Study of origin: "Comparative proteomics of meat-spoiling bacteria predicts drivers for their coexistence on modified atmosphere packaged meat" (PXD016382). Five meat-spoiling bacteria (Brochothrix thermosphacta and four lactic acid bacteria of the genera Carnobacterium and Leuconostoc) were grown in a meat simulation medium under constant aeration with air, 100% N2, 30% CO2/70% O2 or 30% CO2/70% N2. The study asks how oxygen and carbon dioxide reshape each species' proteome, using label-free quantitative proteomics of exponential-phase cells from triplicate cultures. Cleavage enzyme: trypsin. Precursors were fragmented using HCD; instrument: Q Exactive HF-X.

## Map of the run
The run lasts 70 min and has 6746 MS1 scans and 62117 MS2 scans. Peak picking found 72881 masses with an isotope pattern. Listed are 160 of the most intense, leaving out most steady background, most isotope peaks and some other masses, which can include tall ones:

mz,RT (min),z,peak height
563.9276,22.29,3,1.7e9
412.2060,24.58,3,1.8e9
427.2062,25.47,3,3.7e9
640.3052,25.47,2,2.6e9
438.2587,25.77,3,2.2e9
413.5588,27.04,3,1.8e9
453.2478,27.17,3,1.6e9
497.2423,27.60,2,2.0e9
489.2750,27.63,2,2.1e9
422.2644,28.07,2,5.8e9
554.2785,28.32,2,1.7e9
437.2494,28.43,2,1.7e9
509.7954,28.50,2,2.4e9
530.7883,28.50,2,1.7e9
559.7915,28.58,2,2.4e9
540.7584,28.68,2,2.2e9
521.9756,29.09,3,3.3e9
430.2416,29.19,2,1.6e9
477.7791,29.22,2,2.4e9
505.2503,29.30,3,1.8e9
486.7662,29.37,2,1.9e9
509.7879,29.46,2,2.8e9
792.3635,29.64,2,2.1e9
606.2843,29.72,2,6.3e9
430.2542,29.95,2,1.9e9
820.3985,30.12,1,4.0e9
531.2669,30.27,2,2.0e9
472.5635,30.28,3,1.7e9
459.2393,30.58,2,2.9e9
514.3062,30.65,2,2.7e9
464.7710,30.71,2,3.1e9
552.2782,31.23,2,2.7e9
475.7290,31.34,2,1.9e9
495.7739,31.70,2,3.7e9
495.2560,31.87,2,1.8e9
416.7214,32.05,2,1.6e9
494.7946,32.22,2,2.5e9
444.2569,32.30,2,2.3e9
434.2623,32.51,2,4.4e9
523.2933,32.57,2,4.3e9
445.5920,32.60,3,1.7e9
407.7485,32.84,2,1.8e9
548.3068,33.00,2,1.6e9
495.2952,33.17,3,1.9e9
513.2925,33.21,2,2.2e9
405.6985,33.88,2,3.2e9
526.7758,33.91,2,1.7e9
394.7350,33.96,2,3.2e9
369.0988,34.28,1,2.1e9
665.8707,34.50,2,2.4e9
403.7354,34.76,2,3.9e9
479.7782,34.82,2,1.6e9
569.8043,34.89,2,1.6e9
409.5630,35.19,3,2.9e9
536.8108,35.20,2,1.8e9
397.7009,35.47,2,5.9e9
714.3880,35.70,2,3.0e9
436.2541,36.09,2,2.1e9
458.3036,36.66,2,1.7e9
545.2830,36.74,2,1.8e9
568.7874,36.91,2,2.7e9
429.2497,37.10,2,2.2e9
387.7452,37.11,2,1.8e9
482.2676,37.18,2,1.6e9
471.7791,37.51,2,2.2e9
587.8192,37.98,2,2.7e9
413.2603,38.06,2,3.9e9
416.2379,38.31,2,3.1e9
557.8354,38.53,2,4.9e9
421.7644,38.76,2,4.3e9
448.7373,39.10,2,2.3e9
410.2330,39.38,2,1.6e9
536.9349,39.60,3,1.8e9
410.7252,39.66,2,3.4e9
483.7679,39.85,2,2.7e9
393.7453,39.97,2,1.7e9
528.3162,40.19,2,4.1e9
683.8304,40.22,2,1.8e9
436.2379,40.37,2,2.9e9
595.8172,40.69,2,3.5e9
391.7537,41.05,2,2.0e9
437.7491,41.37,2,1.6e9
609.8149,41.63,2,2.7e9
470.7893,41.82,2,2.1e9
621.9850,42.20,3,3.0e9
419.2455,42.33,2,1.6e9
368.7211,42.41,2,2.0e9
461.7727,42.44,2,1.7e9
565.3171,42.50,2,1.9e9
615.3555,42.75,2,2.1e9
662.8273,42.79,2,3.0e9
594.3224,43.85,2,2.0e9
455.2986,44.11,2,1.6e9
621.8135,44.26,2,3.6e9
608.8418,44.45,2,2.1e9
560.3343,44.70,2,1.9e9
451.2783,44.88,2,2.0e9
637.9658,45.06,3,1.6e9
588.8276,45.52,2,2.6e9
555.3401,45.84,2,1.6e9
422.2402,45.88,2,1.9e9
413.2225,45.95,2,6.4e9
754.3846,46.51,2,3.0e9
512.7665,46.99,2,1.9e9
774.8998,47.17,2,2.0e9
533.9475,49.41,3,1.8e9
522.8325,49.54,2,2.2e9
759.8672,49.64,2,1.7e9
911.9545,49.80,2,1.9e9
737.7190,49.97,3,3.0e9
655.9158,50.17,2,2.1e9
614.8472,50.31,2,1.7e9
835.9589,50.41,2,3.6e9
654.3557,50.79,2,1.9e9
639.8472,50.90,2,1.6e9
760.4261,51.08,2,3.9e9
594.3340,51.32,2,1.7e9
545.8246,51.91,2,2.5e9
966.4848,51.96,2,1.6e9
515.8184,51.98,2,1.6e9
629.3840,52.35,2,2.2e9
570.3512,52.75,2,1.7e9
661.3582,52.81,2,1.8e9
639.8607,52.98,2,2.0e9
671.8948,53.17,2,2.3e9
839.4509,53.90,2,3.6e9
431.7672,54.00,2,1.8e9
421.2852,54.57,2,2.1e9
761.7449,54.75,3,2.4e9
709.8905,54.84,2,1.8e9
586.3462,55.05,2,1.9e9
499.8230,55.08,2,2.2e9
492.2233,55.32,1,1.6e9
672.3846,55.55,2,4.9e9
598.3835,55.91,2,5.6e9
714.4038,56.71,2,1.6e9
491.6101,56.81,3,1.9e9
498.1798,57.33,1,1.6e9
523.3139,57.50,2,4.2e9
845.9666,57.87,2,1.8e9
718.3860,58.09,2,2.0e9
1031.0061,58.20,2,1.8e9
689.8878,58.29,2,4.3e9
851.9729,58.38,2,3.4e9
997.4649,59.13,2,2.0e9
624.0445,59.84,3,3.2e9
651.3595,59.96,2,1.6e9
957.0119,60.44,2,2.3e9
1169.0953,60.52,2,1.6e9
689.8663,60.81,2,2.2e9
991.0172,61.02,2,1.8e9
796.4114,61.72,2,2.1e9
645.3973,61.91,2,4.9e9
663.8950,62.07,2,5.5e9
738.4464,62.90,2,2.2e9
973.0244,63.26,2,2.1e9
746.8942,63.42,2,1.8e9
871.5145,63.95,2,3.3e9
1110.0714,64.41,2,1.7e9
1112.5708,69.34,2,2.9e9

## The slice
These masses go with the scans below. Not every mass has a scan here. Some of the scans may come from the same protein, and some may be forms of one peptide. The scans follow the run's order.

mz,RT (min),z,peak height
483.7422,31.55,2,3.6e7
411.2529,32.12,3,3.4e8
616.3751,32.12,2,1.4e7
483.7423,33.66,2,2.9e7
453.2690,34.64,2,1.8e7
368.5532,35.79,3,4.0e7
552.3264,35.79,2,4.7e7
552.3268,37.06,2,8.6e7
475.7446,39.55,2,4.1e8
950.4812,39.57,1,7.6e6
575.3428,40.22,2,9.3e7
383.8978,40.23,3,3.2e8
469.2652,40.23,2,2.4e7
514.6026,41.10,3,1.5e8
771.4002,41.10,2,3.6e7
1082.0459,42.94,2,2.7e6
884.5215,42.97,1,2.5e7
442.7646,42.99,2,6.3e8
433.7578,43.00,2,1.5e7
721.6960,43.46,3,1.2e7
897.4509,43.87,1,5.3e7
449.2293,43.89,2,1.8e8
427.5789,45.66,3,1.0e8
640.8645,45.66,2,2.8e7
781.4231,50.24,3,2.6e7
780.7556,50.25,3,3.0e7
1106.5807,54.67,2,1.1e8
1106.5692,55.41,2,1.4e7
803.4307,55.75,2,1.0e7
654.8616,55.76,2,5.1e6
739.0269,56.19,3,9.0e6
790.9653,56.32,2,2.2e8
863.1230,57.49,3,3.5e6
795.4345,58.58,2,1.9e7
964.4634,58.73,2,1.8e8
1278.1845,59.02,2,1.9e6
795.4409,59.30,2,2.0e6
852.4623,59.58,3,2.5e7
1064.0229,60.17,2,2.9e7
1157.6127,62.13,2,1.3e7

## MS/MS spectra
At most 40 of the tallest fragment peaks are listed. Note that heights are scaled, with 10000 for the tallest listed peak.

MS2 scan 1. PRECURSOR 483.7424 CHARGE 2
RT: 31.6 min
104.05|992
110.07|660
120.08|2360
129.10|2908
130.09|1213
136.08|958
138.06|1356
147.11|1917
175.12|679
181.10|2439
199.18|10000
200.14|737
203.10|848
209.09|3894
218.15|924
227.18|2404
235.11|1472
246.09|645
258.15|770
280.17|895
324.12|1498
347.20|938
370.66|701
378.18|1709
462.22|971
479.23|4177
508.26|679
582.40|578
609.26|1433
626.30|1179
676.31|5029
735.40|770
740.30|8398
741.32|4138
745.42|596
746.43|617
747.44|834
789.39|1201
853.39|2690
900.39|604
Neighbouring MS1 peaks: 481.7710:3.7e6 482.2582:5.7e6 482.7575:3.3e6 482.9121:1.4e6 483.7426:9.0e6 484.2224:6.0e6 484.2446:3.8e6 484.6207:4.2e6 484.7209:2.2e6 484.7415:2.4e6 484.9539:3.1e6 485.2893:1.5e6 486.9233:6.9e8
Assignments: 199.18 a2, 740.30 y6, 676.31 y6-CH4SO, 129.10 y1-H2O, 853.39 y7, 227.18 b2, 147.11 y1, 609.26 y5, 130.09 y1-NH3, 789.39 y7-CH4SO, 104.05 imm M, 462.22 y4, 347.20 y3, 258.15 y2-H2O, 370.66 y6++
Call: IIMM(ox)DAEK
Confidence: secure
Alternative assignments: n/a
Protein: Arabinan synthesis protein (CKN69_12100, A0A2R8A1W9)

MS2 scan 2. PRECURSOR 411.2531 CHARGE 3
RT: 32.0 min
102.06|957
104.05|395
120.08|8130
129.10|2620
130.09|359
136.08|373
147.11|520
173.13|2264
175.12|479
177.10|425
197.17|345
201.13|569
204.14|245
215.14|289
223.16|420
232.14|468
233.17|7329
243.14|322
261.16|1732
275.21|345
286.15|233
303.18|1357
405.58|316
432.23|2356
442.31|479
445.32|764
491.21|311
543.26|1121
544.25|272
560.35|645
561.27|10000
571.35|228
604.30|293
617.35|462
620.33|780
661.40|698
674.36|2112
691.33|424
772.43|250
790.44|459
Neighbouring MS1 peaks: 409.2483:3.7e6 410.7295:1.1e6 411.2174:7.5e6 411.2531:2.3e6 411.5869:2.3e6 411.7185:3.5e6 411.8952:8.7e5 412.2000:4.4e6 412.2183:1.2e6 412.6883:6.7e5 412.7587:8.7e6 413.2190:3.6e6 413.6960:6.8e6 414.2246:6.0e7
Assignments: 129.10 y1-H2O, 102.06 imm E, 445.32 y4, 661.40 y6, 560.35 y5, 147.11 y1, 442.31 b4, 790.44 y7, 223.16 y4++, 130.09 y1-NH3, 275.21 y2, 405.58 precursor-NH3+++, 772.43 y7-H2O, 571.35 b5
Call: KISIETDGLKK
Confidence: probable
Alternative assignments: n/a
Protein: Arabinan synthesis protein (CKN69_12100, A0A2R8A1W9)

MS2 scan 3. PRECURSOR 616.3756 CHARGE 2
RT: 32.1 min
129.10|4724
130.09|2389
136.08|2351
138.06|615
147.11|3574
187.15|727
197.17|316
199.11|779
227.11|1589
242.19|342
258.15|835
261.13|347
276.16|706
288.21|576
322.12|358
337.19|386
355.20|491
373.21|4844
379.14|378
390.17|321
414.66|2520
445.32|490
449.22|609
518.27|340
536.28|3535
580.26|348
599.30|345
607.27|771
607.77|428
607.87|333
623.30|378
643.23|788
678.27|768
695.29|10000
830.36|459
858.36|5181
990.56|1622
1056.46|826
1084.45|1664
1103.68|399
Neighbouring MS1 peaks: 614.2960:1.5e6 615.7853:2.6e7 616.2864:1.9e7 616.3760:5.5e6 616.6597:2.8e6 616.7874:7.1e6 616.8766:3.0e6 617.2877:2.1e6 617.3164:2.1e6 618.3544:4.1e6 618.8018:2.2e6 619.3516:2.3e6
Assignments: 147.11 y1, 130.09 y1-NH3, 990.56 y9, 242.19 b2
Call: KISIETDGLKK
Confidence: uncertain
Alternative assignments: n/a
Protein: Arabinan synthesis protein (CKN69_12100, A0A2R8A1W9), if the peptide is right

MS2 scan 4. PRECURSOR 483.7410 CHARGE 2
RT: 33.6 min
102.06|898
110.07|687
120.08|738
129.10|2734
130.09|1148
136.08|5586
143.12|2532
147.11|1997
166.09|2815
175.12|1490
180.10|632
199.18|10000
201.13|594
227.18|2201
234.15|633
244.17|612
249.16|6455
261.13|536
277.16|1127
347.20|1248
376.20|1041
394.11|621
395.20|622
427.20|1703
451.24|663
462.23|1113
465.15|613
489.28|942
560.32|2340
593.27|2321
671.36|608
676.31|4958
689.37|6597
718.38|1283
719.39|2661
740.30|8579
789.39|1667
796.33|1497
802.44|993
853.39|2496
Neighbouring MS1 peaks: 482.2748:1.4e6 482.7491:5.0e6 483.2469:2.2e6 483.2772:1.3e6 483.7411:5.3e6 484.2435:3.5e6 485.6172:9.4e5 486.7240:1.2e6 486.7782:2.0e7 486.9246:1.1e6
Same precursor as scan 1, but 2 min later. A modification may sit on another residue here, which would move the fragments between the two sites. Recurring here: that scan's b2, y1, y3, y4, y6 and y7.
Assignments: 199.18 a2, 740.30 y6, 676.31 y6-CH4SO, 129.10 y1-H2O, 853.39 y7, 593.27 y5, 227.18 b2, 147.11 y1, 427.20 y7++, 789.39 y7-CH4SO, 347.20 y3, 130.09 y1-NH3, 462.23 y4, 102.06 imm E, 395.20 y7-CH4SO++, 394.11 int. M(ox)MD, 465.15 int. M(ox)MDA
Call: IIM(ox)MDAEK
Confidence: secure
Alternative assignments: n/a
Protein: Arabinan synthesis protein (CKN69_12100, A0A2R8A1W9)
Another precursor seems to contribute: YIEAISNR, 2+, precursor 483.27. Ions: 175.12 y1, 277.16 b2, 376.20 y3, 489.28 y4, 560.32 y5, 689.37 y6

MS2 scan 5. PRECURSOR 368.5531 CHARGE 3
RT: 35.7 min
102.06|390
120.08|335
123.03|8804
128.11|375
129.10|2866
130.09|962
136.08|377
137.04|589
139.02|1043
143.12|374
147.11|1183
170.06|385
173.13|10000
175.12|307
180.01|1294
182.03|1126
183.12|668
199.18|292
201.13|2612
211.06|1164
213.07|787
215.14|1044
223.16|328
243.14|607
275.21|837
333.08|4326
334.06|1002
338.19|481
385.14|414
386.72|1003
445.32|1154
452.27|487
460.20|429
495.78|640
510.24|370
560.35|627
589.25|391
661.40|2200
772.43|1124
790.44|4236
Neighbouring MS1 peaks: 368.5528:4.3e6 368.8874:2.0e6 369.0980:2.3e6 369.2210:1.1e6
Compared with scan 2, this peptide measures about 128.10 Da lighter. Shared peaks include that scan's y1, y2, y4, y4++, y5, y6 and y7.
Assignments: 173.13 a2, 790.44 y7, 129.10 y1-H2O, 201.13 b2, 661.40 y6, 147.11 y1, 445.32 y4, 772.43 y7-H2O, 215.14 int. IE-CO, 386.72 y7-H2O++, 130.09 y1-NH3, 275.21 y2, 183.12 b2-H2O, 495.78 y9++, 560.35 y5, 243.14 int. IE, 452.27 y8++, 102.06 imm E, 223.16 y4++
Call: ISIETDGLKK
Confidence: secure
Alternative assignments: n/a
Protein: Arabinan synthesis protein (CKN69_12100, A0A2R8A1W9)

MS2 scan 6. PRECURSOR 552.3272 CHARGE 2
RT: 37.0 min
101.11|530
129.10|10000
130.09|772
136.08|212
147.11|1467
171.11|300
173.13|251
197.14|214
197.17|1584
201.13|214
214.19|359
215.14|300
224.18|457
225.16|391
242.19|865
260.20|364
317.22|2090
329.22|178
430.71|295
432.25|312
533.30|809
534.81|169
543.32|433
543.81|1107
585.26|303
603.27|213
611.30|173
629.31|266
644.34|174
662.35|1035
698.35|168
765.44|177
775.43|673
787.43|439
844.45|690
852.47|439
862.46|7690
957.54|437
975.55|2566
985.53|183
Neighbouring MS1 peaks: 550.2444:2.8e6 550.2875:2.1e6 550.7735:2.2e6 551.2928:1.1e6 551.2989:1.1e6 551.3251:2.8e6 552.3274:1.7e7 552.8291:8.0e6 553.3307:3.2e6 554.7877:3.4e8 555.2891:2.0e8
Relative to scan 2, this peptide measures about 128.10 Da lighter. The peaks in common include that scan's y1. Shifted by that mass: that scan's y4 to 317.22 (y3 here), y5 to 432.25 (y4 here), y6 to 533.30 (y5 here), y7 to 662.35 (y6 here).
Assignments: 129.10 y1-H2O, 862.46 y8, 975.55 y9, 317.22 y3, 147.11 y1, 543.81 precursor-NH3++, 662.35 y6, 242.19 b2, 533.30 y5, 130.09 y1-NH3, 844.45 b8, 775.43 y7, 101.11 a1, 224.18 b2-H2O, 787.43 b7, 957.54 b9, 543.32 precursor-H2O++, 225.16 b2-NH3, 260.20 y2, 214.19 a2, 432.25 y4, 171.11 int. GL, 173.13 int. IS-CO, 201.13 int. IS, 329.22 b3, 644.34 y6-H2O
Call: KISIETDGLK
Confidence: secure
Alternative assignments: n/a
Protein: Arabinan synthesis protein (CKN69_12100, A0A2R8A1W9)

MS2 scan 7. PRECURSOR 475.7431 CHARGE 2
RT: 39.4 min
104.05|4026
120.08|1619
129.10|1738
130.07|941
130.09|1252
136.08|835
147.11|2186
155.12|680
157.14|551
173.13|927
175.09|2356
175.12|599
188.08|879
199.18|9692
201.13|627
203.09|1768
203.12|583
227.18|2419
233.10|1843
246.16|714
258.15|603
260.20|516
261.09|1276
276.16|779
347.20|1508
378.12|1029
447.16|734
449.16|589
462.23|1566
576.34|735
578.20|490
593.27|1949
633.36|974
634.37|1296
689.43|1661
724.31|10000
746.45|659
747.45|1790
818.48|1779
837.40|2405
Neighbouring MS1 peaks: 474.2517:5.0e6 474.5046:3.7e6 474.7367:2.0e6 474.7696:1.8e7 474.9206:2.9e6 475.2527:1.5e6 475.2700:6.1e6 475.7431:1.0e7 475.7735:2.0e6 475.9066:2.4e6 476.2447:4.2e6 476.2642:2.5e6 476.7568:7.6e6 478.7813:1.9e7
Against scan 4, the neutral mass is about 16.00 Da lighter. Recurring here: that scan's b2, y1, y3, y4 and y5. Moved by the same mass: scan 4's y6 to 724.31, y7 to 837.40.
Assignments: 724.31 y6, 199.18 a2, 104.05 imm M, 227.18 b2, 837.40 y7, 147.11 y1, 593.27 y5, 129.10 y1-H2O, 462.23 y4, 347.20 y3, 130.09 y1-NH3, 378.12 int. MMD, 276.16 y2, 447.16 int. MDAE, 258.15 y2-H2O, 449.16 int. MMDA
Call: IIMMDAEK
Confidence: secure
Alternative assignments: n/a
Protein: Arabinan synthesis protein (CKN69_12100, A0A2R8A1W9)

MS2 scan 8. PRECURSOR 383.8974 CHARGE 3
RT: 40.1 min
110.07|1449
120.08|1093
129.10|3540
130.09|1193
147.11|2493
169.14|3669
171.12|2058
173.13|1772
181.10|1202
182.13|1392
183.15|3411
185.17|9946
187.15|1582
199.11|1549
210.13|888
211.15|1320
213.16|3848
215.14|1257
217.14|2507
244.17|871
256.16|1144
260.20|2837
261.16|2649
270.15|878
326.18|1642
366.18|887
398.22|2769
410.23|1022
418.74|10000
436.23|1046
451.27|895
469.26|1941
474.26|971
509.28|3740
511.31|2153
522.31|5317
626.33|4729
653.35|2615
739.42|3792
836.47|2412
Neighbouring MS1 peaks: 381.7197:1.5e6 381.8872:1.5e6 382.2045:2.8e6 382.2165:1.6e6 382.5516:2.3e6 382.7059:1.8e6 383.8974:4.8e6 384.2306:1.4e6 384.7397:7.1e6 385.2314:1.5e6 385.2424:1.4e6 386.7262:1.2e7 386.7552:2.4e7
Assignments: 418.74 y7++, 185.17 a2, 626.33 y5, 213.16 b2, 739.42 y6, 129.10 y1-H2O, 183.15 int. PL-CO, 398.22 y3, 261.16 y2, 147.11 y1, 836.47 y7, 511.31 y4, 171.12 int. TP-CO, 469.26 y8++, 326.18 int. PLD, 187.15 int. LT-CO, 199.11 int. TP, 110.07 imm H, 211.15 int. PL, 215.14 int. LT, 181.10 int. TP-H2O, 130.09 y1-NH3, 256.16 y4++, 410.23 y7-NH3++, 366.18 int. DIH
Call: VLTPLDIHNK
Confidence: secure
Alternative assignments: n/a
Protein: Arabinan synthesis protein (CKN69_12100, A0A2R8A1W9)

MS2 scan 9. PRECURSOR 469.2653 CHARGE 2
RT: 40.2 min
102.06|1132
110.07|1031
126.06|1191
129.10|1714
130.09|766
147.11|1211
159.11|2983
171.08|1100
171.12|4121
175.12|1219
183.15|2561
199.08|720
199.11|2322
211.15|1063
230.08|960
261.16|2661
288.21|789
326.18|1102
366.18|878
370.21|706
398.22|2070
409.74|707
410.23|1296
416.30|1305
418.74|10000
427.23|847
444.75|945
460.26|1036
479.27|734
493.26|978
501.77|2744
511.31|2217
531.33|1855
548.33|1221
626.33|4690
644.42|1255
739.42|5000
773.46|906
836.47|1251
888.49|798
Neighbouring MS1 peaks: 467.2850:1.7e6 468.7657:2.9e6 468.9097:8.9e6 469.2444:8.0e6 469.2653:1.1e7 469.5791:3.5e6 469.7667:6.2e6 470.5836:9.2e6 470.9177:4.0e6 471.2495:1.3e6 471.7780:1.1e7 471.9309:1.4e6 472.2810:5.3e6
Against scan 8, the neutral mass is about 212.15 Da lighter. The two peak together, so the shorter may have broken off the longer in the ion source. The peaks in common include scan 8's y1, y2, y3, y4, y5, y6, y7 and y7++.
Assignments: 418.74 y7++, 739.42 y6, 626.33 y5, 171.12 a2, 261.16 y2, 183.15 int. PL-CO, 199.11 b2, 511.31 y4, 398.22 y3, 129.10 y1-H2O, 410.23 y7-NH3++, 836.47 y7, 147.11 y1, 326.18 int. PLD, 211.15 int. PL, 460.26 precursor-H2O++, 110.07 imm H, 366.18 int. DIH, 427.23 b4, 130.09 y1-NH3, 479.27 int. LDIH, 409.74 y7-H2O++, 370.21 y6++
Call: TPLDIHNK
Confidence: secure
Alternative assignments: n/a
Protein: Arabinan synthesis protein (CKN69_12100, A0A2R8A1W9)

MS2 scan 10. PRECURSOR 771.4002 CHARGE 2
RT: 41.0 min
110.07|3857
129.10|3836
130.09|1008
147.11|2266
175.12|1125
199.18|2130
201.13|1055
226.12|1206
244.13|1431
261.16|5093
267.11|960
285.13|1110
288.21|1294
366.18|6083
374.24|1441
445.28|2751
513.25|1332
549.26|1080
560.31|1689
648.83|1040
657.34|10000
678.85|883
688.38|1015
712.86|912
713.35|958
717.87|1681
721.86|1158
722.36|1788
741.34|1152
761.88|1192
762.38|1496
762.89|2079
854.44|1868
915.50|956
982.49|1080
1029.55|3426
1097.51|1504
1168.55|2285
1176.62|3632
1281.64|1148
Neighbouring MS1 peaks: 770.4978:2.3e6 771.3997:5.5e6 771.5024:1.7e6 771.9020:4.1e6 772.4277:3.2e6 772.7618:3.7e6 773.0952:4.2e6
Assignments: 657.34 y11++, 366.18 b3, 261.16 y2, 110.07 imm H, 129.10 y1-H2O, 1176.62 y10, 1029.55 y9, 445.28 y4, 1168.55 b10, 147.11 y1, 762.89 precursor-NH3++, 560.31 y5, 1097.51 b9, 374.24 y3, 244.13 y2-NH3, 513.25 b4, 721.86 y12++, 741.34 b6, 1281.64 b11, 549.26 b9++, 982.49 b8, 201.13 a2, 648.83 y11-NH3++, 130.09 y1-NH3, 267.11 int. EH, 713.35 y12-NH3++, 915.50 y8, 712.86 y12-H2O++
Call: VEHFNNLQDALNK
Confidence: secure
Alternative assignments: n/a
Protein: Arabinan synthesis protein (CKN69_12100, A0A2R8A1W9)

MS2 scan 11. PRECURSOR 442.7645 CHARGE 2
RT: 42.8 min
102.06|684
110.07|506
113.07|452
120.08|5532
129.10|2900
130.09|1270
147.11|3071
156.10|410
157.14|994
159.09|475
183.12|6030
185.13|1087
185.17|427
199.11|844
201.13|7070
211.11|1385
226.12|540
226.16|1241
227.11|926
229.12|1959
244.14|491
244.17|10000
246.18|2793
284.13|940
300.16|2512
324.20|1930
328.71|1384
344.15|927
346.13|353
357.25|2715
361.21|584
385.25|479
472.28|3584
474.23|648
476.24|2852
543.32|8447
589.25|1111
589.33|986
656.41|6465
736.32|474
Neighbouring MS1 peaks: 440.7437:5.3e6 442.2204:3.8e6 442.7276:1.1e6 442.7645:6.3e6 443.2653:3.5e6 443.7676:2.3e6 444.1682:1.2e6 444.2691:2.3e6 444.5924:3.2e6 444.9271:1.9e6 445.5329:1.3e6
Assignments: 244.17 y2, 543.32 y5, 201.13 a2, 656.41 y6, 472.28 y4, 147.11 y1, 129.10 y1-H2O, 357.25 y3, 300.16 int. LAD, 229.12 b2, 324.20 b3-H2O, 211.11 b2-H2O, 328.71 y6++, 130.09 y1-NH3, 226.16 y2-H2O, 185.13 int. LA, 157.14 int. LA-CO, 102.06 a1
Call: EVLADLPK
Confidence: secure
Alternative assignments: n/a
Protein: Arabinan synthesis protein (CKN69_12100, A0A2R8A1W9)

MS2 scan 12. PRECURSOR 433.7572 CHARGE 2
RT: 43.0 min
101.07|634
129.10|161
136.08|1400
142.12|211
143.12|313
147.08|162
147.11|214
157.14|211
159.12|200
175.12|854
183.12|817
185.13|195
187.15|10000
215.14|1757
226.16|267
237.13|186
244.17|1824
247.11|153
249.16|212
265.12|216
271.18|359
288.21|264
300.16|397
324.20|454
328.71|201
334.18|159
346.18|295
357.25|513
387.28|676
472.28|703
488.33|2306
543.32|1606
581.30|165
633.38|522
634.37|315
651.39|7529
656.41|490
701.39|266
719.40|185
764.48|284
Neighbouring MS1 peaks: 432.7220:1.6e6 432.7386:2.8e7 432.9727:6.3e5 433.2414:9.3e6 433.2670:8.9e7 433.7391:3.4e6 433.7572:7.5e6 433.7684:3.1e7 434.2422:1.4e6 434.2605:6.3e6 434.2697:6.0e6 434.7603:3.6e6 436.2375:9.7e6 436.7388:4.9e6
Compared with scan 11, this peptide measures about 18.01 Da lighter. The peaks in common include scan 11's y1, y2, y3, y4, y5, y6 and y6++.
Assignments: 244.17 y2, 543.32 y5, 183.12 a2, 472.28 y4, 357.25 y3, 656.41 y6, 324.20 b3, 226.16 y2-H2O, 147.11 y1, 328.71 y6++, 129.10 y1-H2O
Call: (pyro)-EVLADLPK
Confidence: favoured
Alternative assignments: n/a
Protein: Arabinan synthesis protein (CKN69_12100, A0A2R8A1W9), if the peptide is right

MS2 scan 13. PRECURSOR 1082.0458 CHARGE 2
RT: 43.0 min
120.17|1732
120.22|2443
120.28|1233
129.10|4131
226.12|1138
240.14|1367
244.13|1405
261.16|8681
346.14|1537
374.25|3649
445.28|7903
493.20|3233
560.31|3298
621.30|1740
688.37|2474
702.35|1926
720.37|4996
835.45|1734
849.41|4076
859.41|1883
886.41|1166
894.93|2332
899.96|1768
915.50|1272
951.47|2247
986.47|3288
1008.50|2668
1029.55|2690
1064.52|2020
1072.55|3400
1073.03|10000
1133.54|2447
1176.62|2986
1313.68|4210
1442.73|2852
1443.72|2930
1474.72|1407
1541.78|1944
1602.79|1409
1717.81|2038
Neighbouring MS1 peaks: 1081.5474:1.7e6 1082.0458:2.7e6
Assignments: 1073.03 precursor-NH3++, 261.16 y2, 445.28 y4, 720.37 b6, 1313.68 y11, 129.10 y1-H2O, 849.41 b7, 374.25 y3, 1072.55 precursor-H2O++, 560.31 y5, 986.47 b8, 493.20 b4, 1176.62 y10, 1443.72 y12 iso1, 1442.73 y12, 1029.55 y9, 1008.50 b17++, 688.37 y6, 1133.54 b9, 894.93 b15++, 951.47 b16++, 1717.81 b14, 1541.78 y13, 702.35 b6-H2O, 859.41 b14++, 899.96 y15++, 621.30 b5, 835.45 y14++, 346.14 b3-H2O, 1602.79 b13, 1474.72 b12, 244.13 y2-NH3, 915.50 y8, 886.41 b15-NH3++
Call: FSEEKVEHFNNLQDALNK via the M+1 peak
Confidence: secure
Alternative assignments: n/a
Protein: Arabinan synthesis protein (CKN69_12100, A0A2R8A1W9)

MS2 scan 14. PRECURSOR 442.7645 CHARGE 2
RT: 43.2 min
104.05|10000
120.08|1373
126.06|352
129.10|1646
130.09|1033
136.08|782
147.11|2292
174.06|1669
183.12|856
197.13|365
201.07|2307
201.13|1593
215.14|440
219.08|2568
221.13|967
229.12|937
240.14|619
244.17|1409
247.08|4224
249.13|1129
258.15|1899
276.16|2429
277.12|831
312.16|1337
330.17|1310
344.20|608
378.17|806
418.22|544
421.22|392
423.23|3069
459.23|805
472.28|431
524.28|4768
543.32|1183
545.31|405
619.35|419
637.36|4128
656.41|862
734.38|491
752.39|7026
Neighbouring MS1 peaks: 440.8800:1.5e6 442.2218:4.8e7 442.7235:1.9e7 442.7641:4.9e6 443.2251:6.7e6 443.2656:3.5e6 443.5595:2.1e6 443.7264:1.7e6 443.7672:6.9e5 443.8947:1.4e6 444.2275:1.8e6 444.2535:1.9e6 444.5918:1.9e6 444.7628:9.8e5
The same precursor as scan 11 and at about the same time. The peaks in common include that scan's b2, y1, y2, y4, y5 and y6.
Assignments: 147.11 y1, 129.10 y1-H2O, 201.13 a2, 244.17 y2, 543.32 y5, 130.09 y1-NH3, 229.12 b2, 656.41 y6, 472.28 y4
Call: EVLADLPK
Confidence: probable
Alternative assignments: n/a
Protein: Arabinan synthesis protein (CKN69_12100, A0A2R8A1W9)
Another precursor seems to contribute: MDITFEK, 2+, precursor 442.22. Ions: 247.08 b2, 276.16 y2, 423.23 y3, 524.28 y4, 637.36 y5, 752.39 y6

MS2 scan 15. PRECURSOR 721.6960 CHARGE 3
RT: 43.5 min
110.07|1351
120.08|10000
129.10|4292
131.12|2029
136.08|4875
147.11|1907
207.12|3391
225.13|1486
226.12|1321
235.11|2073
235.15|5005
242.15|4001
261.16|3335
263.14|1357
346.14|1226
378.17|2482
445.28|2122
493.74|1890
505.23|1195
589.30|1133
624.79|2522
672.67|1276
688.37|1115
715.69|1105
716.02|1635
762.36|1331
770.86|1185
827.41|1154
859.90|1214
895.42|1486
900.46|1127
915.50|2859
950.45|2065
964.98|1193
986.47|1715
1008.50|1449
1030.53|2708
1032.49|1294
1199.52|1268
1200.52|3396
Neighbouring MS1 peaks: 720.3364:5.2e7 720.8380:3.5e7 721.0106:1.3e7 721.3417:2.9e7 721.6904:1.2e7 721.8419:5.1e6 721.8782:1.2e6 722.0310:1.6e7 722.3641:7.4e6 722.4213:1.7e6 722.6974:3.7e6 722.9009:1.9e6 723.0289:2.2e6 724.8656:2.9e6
Relative to scan 10, this peptide measures about 621.28 Da heavier. Shared peaks include that scan's y1, y2, y4 and y8. Moved by the same mass, divided by the ion's charge: that scan's b9++ to 859.90 (b14++ here).
Assignments: 120.08 imm F, 129.10 y1-H2O, 242.15 int. LQ, 207.12 a2, 261.16 y2, 915.50 y8, 1030.53 y9, 624.79 b10++, 445.28 y4, 235.11 b2, 147.11 y1, 493.74 b8++, 986.47 b8, 716.02 precursor-NH3+++, 895.42 b15++, 1008.50 y17++, 110.07 imm H, 672.67 y17+++, 346.14 b3-H2O, 859.90 b14++, 964.98 y16++, 589.30 y10++, 900.46 y15++, 688.37 y6, 715.69 precursor-H2O+++
Call: FSEEKVEHFN(deam)NLQDALNK
Confidence: secure
Alternative assignments: n/a
Protein: Arabinan synthesis protein (CKN69_12100, A0A2R8A1W9)

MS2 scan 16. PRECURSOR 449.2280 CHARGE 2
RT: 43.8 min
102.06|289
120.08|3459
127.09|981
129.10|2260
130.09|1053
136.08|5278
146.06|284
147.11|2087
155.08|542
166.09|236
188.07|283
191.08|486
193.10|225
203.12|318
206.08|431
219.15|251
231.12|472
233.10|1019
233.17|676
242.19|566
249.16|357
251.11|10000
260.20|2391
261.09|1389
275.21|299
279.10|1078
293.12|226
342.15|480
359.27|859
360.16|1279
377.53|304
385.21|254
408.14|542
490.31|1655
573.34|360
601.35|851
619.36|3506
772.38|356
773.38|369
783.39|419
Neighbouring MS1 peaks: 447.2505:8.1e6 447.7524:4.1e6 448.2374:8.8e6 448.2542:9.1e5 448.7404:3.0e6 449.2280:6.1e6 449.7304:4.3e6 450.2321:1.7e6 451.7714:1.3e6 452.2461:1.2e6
Assignments: 251.11 a2, 136.08 imm Y, 619.36 y5, 260.20 y2, 129.10 y1-H2O, 147.11 y1, 490.31 y4, 261.09 b2-H2O, 360.16 int. EMV, 279.10 b2, 130.09 y1-NH3, 359.27 y3, 601.35 y5-H2O, 242.19 y2-H2O, 408.14 b3, 342.15 int. EMV-H2O, 231.12 int. MV, 203.12 int. MV-CO, 102.06 imm E, 293.12 int. YE
Call: DYEMVLK
Confidence: secure
Alternative assignments: n/a
Protein: Arabinan synthesis protein (CKN69_12100, A0A2R8A1W9)

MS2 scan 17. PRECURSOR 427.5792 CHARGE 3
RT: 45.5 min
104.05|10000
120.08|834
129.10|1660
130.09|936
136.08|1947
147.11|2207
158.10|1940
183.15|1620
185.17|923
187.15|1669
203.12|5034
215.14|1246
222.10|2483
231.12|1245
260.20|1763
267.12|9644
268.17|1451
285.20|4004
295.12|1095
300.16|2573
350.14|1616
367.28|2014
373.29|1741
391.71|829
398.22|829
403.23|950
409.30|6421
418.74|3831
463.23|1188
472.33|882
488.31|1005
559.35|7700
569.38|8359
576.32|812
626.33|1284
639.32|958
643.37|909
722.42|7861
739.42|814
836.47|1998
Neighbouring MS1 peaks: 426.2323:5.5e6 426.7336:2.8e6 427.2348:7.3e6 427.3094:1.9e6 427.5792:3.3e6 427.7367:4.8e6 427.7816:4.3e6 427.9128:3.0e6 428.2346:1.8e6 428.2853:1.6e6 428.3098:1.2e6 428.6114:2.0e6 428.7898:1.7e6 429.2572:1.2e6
Compared with scan 8, this peptide measures about 131.05 Da heavier. Recurring here: that scan's y1, y3, y5, y6, y7 and y7++.
Assignments: 104.05 imm M, 203.12 a2, 418.74 y7++, 147.11 y1, 836.47 y7, 129.10 y1-H2O, 626.33 y5, 231.12 b2, 130.09 y1-NH3, 398.22 y3, 739.42 y6
Call: MVLTPLDIHNK
Confidence: secure
Alternative assignments: n/a
Protein: Arabinan synthesis protein (CKN69_12100, A0A2R8A1W9)

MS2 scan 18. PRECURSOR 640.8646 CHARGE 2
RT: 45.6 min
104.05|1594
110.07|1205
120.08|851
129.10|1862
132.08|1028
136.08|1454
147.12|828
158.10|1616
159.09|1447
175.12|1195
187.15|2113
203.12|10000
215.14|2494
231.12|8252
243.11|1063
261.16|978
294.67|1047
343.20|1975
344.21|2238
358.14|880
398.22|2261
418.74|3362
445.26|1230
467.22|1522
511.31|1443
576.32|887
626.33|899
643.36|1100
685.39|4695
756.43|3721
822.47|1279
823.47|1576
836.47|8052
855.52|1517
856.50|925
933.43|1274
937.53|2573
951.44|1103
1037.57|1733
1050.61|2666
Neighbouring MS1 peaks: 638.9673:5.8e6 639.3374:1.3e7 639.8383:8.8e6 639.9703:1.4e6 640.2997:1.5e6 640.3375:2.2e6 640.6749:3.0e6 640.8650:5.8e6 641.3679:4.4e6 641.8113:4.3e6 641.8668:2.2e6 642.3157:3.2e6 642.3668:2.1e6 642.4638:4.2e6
Same neutral mass as scan 17, at another charge and at about the same time. Shared peaks include that scan's b2, y1, y3, y5, y7 and y7++.
Assignments: 203.12 a2, 231.12 b2, 836.47 y7, 418.74 y7++, 1050.61 y9, 937.53 y8, 215.14 int. LT, 398.22 y3, 344.21 b3, 187.15 int. LT-CO, 129.10 y1-H2O, 104.05 imm M, 511.31 y4, 445.26 b4, 110.07 imm H, 261.16 y2, 626.33 y5, 576.32 int. PLDIH, 147.12 y1
Call: MVLTPLDIHNK
Confidence: secure
Alternative assignments: n/a
Protein: Arabinan synthesis protein (CKN69_12100, A0A2R8A1W9)

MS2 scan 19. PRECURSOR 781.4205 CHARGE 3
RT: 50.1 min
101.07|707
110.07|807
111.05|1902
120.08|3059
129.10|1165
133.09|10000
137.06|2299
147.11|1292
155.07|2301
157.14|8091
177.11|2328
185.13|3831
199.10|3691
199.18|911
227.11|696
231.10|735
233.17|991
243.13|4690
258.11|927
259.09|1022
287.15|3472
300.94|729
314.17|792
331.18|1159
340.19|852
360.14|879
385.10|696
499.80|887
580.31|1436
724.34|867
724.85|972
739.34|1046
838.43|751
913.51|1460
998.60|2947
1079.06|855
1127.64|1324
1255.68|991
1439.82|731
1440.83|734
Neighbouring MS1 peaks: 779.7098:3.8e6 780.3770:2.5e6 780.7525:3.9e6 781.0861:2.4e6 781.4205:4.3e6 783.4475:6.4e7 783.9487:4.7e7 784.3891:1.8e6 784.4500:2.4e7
Assignments: 157.14 a2, 185.13 b2, 998.60 y9, 1127.64 y10, 147.11 y1, 129.10 y1-H2O, 499.80 y9++, 360.14 int. EET, 340.19 int. EPI, 314.17 b3, 1440.83 y13 iso1, 1439.82 y13, 101.07 imm Q
Call: AIEETEEVAIQEPIDVADIKK via the M+2 peak
Confidence: probable
Alternative assignments: AIEETEEVAIQ(deam)EPIDVADIKK via the M+1 peak (outside chance)
Protein: Arabinan synthesis protein (CKN69_12100, A0A2R8A1W9)

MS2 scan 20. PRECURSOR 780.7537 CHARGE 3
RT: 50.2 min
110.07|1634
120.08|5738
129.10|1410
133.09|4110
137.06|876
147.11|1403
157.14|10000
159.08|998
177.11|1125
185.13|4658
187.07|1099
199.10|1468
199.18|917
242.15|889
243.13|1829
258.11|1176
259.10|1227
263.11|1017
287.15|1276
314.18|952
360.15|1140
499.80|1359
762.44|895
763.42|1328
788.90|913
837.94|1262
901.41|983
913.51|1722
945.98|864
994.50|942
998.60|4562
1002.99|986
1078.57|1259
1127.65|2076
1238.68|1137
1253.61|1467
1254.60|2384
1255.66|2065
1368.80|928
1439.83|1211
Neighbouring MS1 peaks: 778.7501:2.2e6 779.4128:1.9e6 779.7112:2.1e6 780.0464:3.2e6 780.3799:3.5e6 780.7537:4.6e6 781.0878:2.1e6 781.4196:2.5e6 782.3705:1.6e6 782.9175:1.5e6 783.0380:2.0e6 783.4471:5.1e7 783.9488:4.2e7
Assignments: 157.14 a2, 185.13 b2, 998.60 y9, 1127.65 y10, 129.10 y1-H2O, 147.11 y1, 499.80 y9++, 1078.57 y19++, 259.10 int. EE, 1439.83 y13, 258.11 int. QE, 360.15 int. EET, 1238.68 y11-NH3, 187.07 int. AD, 159.08 int. AD-CO, 314.18 b3, 1368.80 y12, 242.15 int. IQ
Call: AIEETEEVAIQEPIDVADIKK
Confidence: probable
Alternative assignments: n/a
Protein: Arabinan synthesis protein (CKN69_12100, A0A2R8A1W9)

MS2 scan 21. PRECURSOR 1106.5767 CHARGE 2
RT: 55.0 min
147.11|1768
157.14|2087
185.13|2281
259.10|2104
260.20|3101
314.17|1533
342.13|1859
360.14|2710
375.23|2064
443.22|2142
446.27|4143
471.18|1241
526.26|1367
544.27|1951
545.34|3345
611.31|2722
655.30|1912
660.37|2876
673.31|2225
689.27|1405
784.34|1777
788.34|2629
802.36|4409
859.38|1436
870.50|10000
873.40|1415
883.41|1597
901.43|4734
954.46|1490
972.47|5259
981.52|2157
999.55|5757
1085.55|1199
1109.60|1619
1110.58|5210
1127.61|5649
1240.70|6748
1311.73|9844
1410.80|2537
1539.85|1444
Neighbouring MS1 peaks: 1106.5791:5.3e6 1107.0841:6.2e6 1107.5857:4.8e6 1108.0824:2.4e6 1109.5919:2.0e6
Relative to scan 20, this peptide measures about 128.10 Da lighter. Recurring here: scan 20's b2, b3 and y1. Shifted by that mass: scan 20's y9 to 870.50 (y8 here), y10 to 999.55 (y9 here), y12 to 1240.70 (y11 here), y13 to 1311.73 (y12 here).
Assignments: 870.50 y8, 1311.73 y12, 1240.70 y11, 999.55 y9, 1127.61 y10, 972.47 b9, 1110.58 y10-NH3, 901.43 b8, 802.36 b7, 446.27 y4, 545.34 y5, 260.20 y2, 660.37 y6, 611.31 int. PIDVAD, 360.14 int. EET, 1410.80 y13, 185.13 b2, 673.31 b6, 443.22 b4, 259.10 int. EE, 157.14 a2, 375.23 y3, 544.27 b5, 655.30 b6-H2O, 342.13 int. EET-H2O, 784.34 b7-H2O, 147.11 y1, 1109.60 y10-H2O, 883.41 b8-H2O, 314.17 b3, 954.46 b9-H2O, 1539.85 y14, 526.26 b5-H2O, 1085.55 b10
Call: AIEETEEVAIQEPIDVADIK
Confidence: secure
Alternative assignments: n/a
Protein: Arabinan synthesis protein (CKN69_12100, A0A2R8A1W9)

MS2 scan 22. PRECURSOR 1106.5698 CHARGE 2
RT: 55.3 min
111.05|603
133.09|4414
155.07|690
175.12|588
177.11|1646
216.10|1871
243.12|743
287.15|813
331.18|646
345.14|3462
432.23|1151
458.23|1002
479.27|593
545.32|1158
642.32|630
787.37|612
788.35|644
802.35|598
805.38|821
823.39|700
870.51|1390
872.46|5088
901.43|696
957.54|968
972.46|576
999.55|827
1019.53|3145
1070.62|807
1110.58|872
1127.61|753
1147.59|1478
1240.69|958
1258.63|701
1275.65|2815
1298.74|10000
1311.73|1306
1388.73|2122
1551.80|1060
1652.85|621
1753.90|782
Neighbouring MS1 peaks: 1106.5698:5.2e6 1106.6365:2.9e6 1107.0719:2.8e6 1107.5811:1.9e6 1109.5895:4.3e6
Same precursor as scan 21 and at about the same time. Shared peaks include that scan's b7, b8, b9, y8, y9, y10, y11 and y12.
Assignments: 870.51 y8, 1311.73 y12, 1240.69 y11, 1110.58 y10-NH3, 999.55 y9, 1127.61 y10, 901.43 b8, 802.35 b7, 972.46 b9
Call: AIEETEEVAIQEPIDVADIK
Confidence: probable
Alternative assignments: n/a
Protein: Arabinan synthesis protein (CKN69_12100, A0A2R8A1W9)

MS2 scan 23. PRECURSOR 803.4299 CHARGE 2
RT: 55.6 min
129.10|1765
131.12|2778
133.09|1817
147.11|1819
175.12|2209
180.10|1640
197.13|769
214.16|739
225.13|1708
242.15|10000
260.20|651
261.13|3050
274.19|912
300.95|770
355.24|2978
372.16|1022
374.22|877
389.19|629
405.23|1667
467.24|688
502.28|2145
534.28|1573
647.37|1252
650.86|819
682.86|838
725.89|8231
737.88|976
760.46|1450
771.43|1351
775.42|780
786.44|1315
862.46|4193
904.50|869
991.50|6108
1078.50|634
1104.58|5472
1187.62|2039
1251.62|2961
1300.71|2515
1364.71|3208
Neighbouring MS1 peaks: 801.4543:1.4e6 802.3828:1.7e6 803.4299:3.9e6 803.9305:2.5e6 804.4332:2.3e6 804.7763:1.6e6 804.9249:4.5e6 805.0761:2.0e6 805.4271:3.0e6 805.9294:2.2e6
Assignments: 242.15 b2, 991.50 y8, 1104.58 y9, 862.46 y7, 1364.71 y11, 261.13 int. LM(ox), 355.24 b3, 1251.62 y10, 1300.71 y11-CH4SO, 175.12 y1, 502.28 b4, 1187.62 y10-CH4SO, 225.13 b2-NH3, 405.23 y3, 534.28 y4, 771.43 precursor-CH4SO++, 647.37 y5, 737.88 y12-H2O++, 274.19 y2, 374.22 int. LM(ox)I, 682.86 y11++, 650.86 y11-CH4SO++, 775.42 y6, 214.16 a2, 389.19 int. QLM(ox)
Call: LQLM(ox)IESQLEMVR
Confidence: secure
Alternative assignments: n/a
Protein: Arabinan synthesis protein (CKN69_12100, A0A2R8A1W9)

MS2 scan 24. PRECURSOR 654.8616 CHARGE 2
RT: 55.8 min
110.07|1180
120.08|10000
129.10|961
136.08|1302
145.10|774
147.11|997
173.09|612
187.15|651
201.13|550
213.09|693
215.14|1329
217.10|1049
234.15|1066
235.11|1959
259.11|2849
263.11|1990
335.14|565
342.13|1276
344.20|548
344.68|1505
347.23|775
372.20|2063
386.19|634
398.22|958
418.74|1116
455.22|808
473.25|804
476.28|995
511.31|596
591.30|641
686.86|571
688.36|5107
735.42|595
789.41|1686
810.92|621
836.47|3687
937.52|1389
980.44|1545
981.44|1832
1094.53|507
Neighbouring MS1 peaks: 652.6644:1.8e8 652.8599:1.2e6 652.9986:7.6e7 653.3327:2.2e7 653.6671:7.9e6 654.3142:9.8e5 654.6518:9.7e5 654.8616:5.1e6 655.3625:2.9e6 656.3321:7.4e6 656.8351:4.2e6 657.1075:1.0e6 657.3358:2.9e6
Compared with scan 17, this peptide measures about 27.99 Da heavier. Recurring here: scan 17's y1, y3, y7 and y7++. Shifted by that mass: that scan's b2 to 259.11.
Assignments: 836.47 y7, 259.11 b2, 372.20 b3, 937.52 y8, 110.07 imm H, 418.74 y7++, 147.11 y1, 129.10 y1-H2O, 398.22 y3, 473.25 b4, 511.31 y4, 344.20 a3
Call: (fo)-MVLTPLDIHNK
Confidence: probable
Alternative assignments: n/a
Protein: Arabinan synthesis protein (CKN69_12100, A0A2R8A1W9)

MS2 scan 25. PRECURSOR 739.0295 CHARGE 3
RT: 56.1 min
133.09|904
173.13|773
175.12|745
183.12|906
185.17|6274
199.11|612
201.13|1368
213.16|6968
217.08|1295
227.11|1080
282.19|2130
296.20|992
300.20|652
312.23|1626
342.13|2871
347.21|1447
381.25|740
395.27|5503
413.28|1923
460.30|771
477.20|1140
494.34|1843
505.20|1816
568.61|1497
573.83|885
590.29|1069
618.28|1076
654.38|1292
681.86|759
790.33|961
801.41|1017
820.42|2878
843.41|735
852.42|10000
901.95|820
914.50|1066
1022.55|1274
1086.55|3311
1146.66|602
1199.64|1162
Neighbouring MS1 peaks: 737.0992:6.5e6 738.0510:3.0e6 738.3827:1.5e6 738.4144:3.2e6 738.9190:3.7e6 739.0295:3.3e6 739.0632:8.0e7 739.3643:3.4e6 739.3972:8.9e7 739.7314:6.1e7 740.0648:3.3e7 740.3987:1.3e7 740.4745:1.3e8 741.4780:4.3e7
Assignments: no assignments
Call: MRGYDQDEVNDYLDQIIK
Confidence: uncertain
Alternative assignments: n/a
Protein: Arabinan synthesis protein (CKN69_12100, A0A2R8A1W9), if the peptide is right

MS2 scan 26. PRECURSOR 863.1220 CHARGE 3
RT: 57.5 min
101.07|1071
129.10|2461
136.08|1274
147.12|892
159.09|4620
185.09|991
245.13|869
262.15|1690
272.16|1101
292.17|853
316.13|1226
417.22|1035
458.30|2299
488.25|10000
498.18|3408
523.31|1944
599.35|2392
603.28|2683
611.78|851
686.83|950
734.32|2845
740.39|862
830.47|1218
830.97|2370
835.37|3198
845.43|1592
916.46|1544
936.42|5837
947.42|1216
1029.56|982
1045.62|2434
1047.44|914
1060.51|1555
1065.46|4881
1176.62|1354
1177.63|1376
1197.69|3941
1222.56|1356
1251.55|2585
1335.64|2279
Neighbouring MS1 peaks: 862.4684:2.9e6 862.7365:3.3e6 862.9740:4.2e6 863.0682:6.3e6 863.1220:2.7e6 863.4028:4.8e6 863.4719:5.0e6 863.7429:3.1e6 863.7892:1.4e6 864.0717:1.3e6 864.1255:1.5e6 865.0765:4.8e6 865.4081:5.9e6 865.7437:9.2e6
Assignments: 159.09 imm W, 1197.69 y11, 129.10 y1-H2O, 599.35 y11++, 458.30 y4, 1060.51 b8, 947.42 b7, 101.07 imm Q, 686.83 b11-H2O++, 147.12 y1
Call: NKEW(diox)DELLQTTPGETLEIPTLK
Confidence: outside chance
Alternative assignments: n/a
Protein: Arabinan synthesis protein (CKN69_12100, A0A2R8A1W9), if the peptide is right

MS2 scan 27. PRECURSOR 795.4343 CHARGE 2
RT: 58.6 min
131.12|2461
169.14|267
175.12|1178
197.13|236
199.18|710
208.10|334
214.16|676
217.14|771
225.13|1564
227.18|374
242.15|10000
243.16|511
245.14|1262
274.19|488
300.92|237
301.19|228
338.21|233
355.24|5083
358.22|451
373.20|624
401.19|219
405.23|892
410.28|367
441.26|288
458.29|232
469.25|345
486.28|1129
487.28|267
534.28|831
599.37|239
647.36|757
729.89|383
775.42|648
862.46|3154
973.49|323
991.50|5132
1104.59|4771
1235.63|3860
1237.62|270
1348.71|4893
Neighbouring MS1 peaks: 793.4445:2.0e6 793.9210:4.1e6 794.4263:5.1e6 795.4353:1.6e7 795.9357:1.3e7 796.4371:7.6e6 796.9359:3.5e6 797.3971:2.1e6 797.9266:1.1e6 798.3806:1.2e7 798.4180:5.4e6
Compared with scan 23, the neutral mass is about 15.99 Da lighter. Shared peaks include scan 23's y2, y3, y4, y5, y6, y7, y8 and y9. Shifted by that mass: scan 23's b4 to 486.28, y10 to 1235.63, y11 to 1348.71.
Assignments: 242.15 b2, 991.50 y8, 355.24 b3, 1348.71 y11, 1104.59 y9, 1235.63 y10, 862.46 y7, 225.13 b2-NH3, 245.14 int. LM, 175.12 y1, 486.28 b4, 405.23 y3, 534.28 y4, 217.14 int. LM-CO, 647.36 y5, 214.16 a2, 775.42 y6, 373.20 int. QLM, 274.19 y2, 358.22 int. LMI, 729.89 y12-H2O++, 469.25 b4-NH3, 973.49 y8-H2O, 599.37 b5, 338.21 b3-NH3
Call: LQLMIESQLEMVR
Confidence: secure
Alternative assignments: n/a
Protein: Arabinan synthesis protein (CKN69_12100, A0A2R8A1W9)

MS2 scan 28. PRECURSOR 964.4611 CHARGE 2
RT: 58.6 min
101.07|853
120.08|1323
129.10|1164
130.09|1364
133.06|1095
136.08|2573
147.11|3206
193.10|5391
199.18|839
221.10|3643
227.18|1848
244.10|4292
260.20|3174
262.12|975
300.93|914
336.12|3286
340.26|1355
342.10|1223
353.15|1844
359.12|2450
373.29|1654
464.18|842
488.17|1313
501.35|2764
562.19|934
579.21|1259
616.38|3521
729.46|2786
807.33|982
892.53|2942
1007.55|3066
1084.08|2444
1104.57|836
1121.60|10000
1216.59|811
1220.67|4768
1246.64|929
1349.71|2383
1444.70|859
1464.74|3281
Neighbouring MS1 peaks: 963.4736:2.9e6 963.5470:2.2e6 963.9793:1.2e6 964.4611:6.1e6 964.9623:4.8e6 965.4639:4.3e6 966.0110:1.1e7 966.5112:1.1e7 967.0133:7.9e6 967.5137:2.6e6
Assignments: 1121.60 y9, 193.10 a2, 1220.67 y10, 244.10 int. DQ, 221.10 b2, 616.38 y5, 336.12 b3, 1464.74 y12, 147.11 y1, 260.20 y2, 1007.55 y8, 892.53 y7, 729.46 y6, 501.35 y4, 136.08 imm Y, 359.12 int. DQD, 1349.71 y11, 227.18 int. II, 373.29 y3, 130.09 y1-NH3, 488.17 int. DQDE, 579.21 b5, 129.10 y1-H2O, 807.33 b7, 562.19 b5-NH3, 101.07 imm Q, 199.18 int. II-CO, 1104.57 y9-NH3
Call: GYDQDEVNDYLDQIIK
Confidence: secure
Alternative assignments: n/a
Protein: Arabinan synthesis protein (CKN69_12100, A0A2R8A1W9)

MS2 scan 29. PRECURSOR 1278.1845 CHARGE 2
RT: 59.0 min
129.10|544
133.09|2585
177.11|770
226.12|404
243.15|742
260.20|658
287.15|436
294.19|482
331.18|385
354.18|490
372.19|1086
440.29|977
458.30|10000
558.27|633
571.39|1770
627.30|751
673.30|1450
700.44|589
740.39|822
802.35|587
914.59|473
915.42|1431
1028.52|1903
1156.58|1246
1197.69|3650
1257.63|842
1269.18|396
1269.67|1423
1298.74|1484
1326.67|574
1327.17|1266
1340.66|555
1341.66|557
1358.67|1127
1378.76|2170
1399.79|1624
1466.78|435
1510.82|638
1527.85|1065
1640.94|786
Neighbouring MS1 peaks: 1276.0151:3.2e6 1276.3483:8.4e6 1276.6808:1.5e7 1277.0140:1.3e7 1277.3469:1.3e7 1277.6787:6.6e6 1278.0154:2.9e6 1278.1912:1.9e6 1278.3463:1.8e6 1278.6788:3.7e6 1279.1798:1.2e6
Assignments: 458.30 y4, 1197.69 y11, 1028.52 b8, 571.39 y5, 1399.79 y13, 1298.74 y12, 673.30 b5, 1269.67 precursor-NH3++, 1156.58 b9, 1358.67 b11, 372.19 b3, 1527.85 y14, 440.29 y4-H2O, 1257.63 b10, 1640.94 y15, 627.30 int. PGETLE, 243.15 b2, 260.20 y2, 1510.82 y14-NH3, 558.27 b4, 700.44 y6, 802.35 b6, 1341.66 b11-NH3, 1340.66 b11-H2O, 129.10 y1-H2O, 354.18 b3-H2O, 226.12 b2-NH3, 1269.18 precursor-H2O++
Call: NKEWDELLQTTPGETLEIPTLK
Confidence: secure
Alternative assignments: n/a
Protein: Arabinan synthesis protein (CKN69_12100, A0A2R8A1W9)

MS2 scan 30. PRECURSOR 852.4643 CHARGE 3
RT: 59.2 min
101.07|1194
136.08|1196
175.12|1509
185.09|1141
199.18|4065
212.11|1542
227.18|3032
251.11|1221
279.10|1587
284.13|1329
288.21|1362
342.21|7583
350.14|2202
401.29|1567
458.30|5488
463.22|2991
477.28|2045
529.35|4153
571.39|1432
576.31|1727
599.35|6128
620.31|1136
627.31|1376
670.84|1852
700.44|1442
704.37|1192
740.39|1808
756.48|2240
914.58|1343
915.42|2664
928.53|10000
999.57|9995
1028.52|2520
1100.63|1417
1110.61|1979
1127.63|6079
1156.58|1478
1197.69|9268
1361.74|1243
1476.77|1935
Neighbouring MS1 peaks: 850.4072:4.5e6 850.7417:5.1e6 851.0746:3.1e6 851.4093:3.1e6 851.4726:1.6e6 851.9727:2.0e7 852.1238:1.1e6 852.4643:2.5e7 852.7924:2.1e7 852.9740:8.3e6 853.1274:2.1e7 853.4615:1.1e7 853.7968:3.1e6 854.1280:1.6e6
The same neutral mass as scan 29, in a different charge state and at about the same time. The peaks in common include that scan's b8, b9, y4, y5, y6 and y11.
Assignments: 1197.69 y11, 342.21 y6-NH3++, 599.35 y11++, 458.30 y4, 915.42 b7, 1028.52 b8, 670.84 b11-H2O++, 1156.58 b9, 700.44 y6, 571.39 y5, 1100.63 y10, 627.31 int. PGETLE, 284.13 int. PGE, 101.07 imm Q, 620.31 b10-H2O++
Call: NKEWDELLQTTPGETLEIPTLK
Confidence: probable
Alternative assignments: n/a
Protein: Arabinan synthesis protein (CKN69_12100, A0A2R8A1W9)
Another precursor seems to contribute: LLDYAQAGDNIGALLR, 2+, precursor 851.97. Ions: 175.12 y1, 227.18 b2, 288.21 y2, 401.29 y3, 529.35 y5, 576.31 b5, 704.37 b6, 756.48 y7, 928.53 y9, 999.57 y10, 1127.63 y11, 1361.74 y13, 1476.77 y14

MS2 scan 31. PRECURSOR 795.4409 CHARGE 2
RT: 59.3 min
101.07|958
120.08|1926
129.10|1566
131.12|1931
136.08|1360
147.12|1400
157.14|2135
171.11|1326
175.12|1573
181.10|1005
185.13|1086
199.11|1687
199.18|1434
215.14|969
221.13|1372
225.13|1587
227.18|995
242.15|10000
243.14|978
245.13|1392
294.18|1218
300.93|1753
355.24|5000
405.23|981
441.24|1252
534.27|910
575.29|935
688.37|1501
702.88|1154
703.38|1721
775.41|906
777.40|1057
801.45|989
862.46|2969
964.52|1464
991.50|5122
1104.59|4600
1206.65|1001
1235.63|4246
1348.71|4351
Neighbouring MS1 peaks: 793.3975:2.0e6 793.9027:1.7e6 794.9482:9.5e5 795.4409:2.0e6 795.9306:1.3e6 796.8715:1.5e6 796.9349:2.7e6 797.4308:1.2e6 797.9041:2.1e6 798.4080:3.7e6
Same precursor as scan 27. The peaks in common include that scan's y3, y4, y6, y7, y8, y9, y10 and y11.
Assignments: 242.15 b2, 991.50 y8, 355.24 b3, 1104.59 y9, 1348.71 y11, 1235.63 y10, 862.46 y7, 225.13 b2-NH3, 175.12 y1, 245.13 int. LM, 405.23 y3, 243.14 int. IE, 215.14 int. IE-CO, 101.07 imm Q, 534.27 y4, 775.41 y6
Call: LQLMIESQLEMVR
Confidence: probable
Alternative assignments: n/a
Protein: Arabinan synthesis protein (CKN69_12100, A0A2R8A1W9)

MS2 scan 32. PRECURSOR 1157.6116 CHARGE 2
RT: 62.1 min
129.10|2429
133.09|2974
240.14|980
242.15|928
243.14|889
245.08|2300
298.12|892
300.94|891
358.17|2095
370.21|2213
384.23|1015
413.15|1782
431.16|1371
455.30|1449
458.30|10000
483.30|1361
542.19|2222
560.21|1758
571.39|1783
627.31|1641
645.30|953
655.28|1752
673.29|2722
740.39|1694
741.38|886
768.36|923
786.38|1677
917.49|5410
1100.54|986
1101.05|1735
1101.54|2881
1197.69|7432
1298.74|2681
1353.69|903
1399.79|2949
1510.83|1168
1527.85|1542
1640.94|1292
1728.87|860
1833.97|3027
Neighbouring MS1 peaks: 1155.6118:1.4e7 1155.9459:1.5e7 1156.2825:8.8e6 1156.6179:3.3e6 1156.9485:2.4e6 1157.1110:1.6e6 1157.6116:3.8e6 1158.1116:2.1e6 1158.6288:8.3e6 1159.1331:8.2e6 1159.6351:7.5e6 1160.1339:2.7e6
Assignments: 458.30 y4, 1197.69 y11, 1399.79 y13, 673.29 b5, 1298.74 y12, 129.10 y1-H2O, 245.08 int. DE, 542.19 b4-H2O, 358.17 int. DEL, 571.39 y5, 413.15 b3-H2O, 560.21 b4, 655.28 b5-H2O, 786.38 b6, 627.31 int. PGETLE, 1527.85 y14, 431.16 b3, 1640.94 y15, 1510.83 y14-NH3, 645.30 a5, 242.15 int. LQ, 768.36 b6-H2O, 298.12 b2-H2O, 243.14 int. EL
Call: EWDELLQTTPGETLEIPTLK via the M+1 peak
Confidence: probable
Alternative assignments: n/a
Protein: Arabinan synthesis protein (CKN69_12100, A0A2R8A1W9)

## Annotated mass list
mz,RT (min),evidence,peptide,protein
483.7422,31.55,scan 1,IIMM(ox)DAEK,Arabinan synthesis protein (A0A2R8A1W9)
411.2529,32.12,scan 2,KISIETDGLKK,Arabinan synthesis protein (A0A2R8A1W9)
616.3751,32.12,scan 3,KISIETDGLKK (uncertain),"Arabinan synthesis protein (A0A2R8A1W9), if the peptide is right"
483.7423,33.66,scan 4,IIM(ox)MDAEK,Arabinan synthesis protein (A0A2R8A1W9)
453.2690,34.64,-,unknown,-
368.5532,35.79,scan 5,ISIETDGLKK,Arabinan synthesis protein (A0A2R8A1W9)
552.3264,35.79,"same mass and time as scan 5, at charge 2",ISIETDGLKK,Arabinan synthesis protein (A0A2R8A1W9)
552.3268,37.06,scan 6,KISIETDGLK,Arabinan synthesis protein (A0A2R8A1W9)
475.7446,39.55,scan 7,IIMMDAEK,Arabinan synthesis protein (A0A2R8A1W9)
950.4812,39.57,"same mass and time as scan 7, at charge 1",IIMMDAEK,Arabinan synthesis protein (A0A2R8A1W9)
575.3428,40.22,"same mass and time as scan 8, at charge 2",VLTPLDIHNK,Arabinan synthesis protein (A0A2R8A1W9)
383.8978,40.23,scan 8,VLTPLDIHNK,Arabinan synthesis protein (A0A2R8A1W9)
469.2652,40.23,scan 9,TPLDIHNK,Arabinan synthesis protein (A0A2R8A1W9)
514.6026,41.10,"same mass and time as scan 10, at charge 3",VEHFNNLQDALNK,Arabinan synthesis protein (A0A2R8A1W9)
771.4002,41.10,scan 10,VEHFNNLQDALNK,Arabinan synthesis protein (A0A2R8A1W9)
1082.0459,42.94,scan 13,FSEEKVEHFNNLQDALNK via the M+1 peak,Arabinan synthesis protein (A0A2R8A1W9)
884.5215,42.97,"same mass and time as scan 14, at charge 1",EVLADLPK,Arabinan synthesis protein (A0A2R8A1W9)
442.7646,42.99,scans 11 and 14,EVLADLPK,Arabinan synthesis protein (A0A2R8A1W9)
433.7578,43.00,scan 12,(pyro)-EVLADLPK (uncertain),"Arabinan synthesis protein (A0A2R8A1W9), if the peptide is right"
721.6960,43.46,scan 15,FSEEKVEHFN(deam)NLQDALNK,Arabinan synthesis protein (A0A2R8A1W9)
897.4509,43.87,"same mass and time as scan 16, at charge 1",DYEMVLK,Arabinan synthesis protein (A0A2R8A1W9)
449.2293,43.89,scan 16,DYEMVLK,Arabinan synthesis protein (A0A2R8A1W9)
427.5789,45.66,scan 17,MVLTPLDIHNK,Arabinan synthesis protein (A0A2R8A1W9)
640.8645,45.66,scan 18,MVLTPLDIHNK,Arabinan synthesis protein (A0A2R8A1W9)
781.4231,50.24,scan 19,AIEETEEVAIQEPIDVADIKK via the M+2 peak,Arabinan synthesis protein (A0A2R8A1W9)
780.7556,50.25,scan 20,AIEETEEVAIQEPIDVADIKK,Arabinan synthesis protein (A0A2R8A1W9)
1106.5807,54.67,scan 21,AIEETEEVAIQEPIDVADIK,Arabinan synthesis protein (A0A2R8A1W9)
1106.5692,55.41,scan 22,AIEETEEVAIQEPIDVADIK,Arabinan synthesis protein (A0A2R8A1W9)
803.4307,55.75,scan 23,LQLM(ox)IESQLEMVR,Arabinan synthesis protein (A0A2R8A1W9)
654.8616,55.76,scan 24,(fo)-MVLTPLDIHNK,Arabinan synthesis protein (A0A2R8A1W9)
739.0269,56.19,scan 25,MRGYDQDEVNDYLDQIIK (uncertain),"Arabinan synthesis protein (A0A2R8A1W9), if the peptide is right"
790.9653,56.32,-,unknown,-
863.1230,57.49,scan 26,NKEW(diox)DELLQTTPGETLEIPTLK (only a guess),"Arabinan synthesis protein (A0A2R8A1W9), if the peptide is right"
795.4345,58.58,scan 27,LQLMIESQLEMVR,Arabinan synthesis protein (A0A2R8A1W9)
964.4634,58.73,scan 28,GYDQDEVNDYLDQIIK,Arabinan synthesis protein (A0A2R8A1W9)
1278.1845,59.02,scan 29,NKEWDELLQTTPGETLEIPTLK,Arabinan synthesis protein (A0A2R8A1W9)
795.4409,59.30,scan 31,LQLMIESQLEMVR,Arabinan synthesis protein (A0A2R8A1W9)
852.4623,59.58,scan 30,NKEWDELLQTTPGETLEIPTLK,Arabinan synthesis protein (A0A2R8A1W9)
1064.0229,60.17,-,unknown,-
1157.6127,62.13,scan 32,EWDELLQTTPGETLEIPTLK via the M+1 peak,Arabinan synthesis protein (A0A2R8A1W9)

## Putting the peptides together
- Scans 1, 2, 4, 5, 6, 7, 8, 9, 10, 11, 13, 14, 15, 16, 17, 18, 19, 20, 21, 22, 23, 24, 27, 28, 29, 30, 31 and 32: 17 peptides of Arabinan synthesis protein (CKN69_12100, A0A2R8A1W9). These scans cover residues 1-11, 19-41, 52-69, 91-98, 113-123 and 132-195 of its 228 residues. Scans 3, 12, 25 and 26 may belong here too.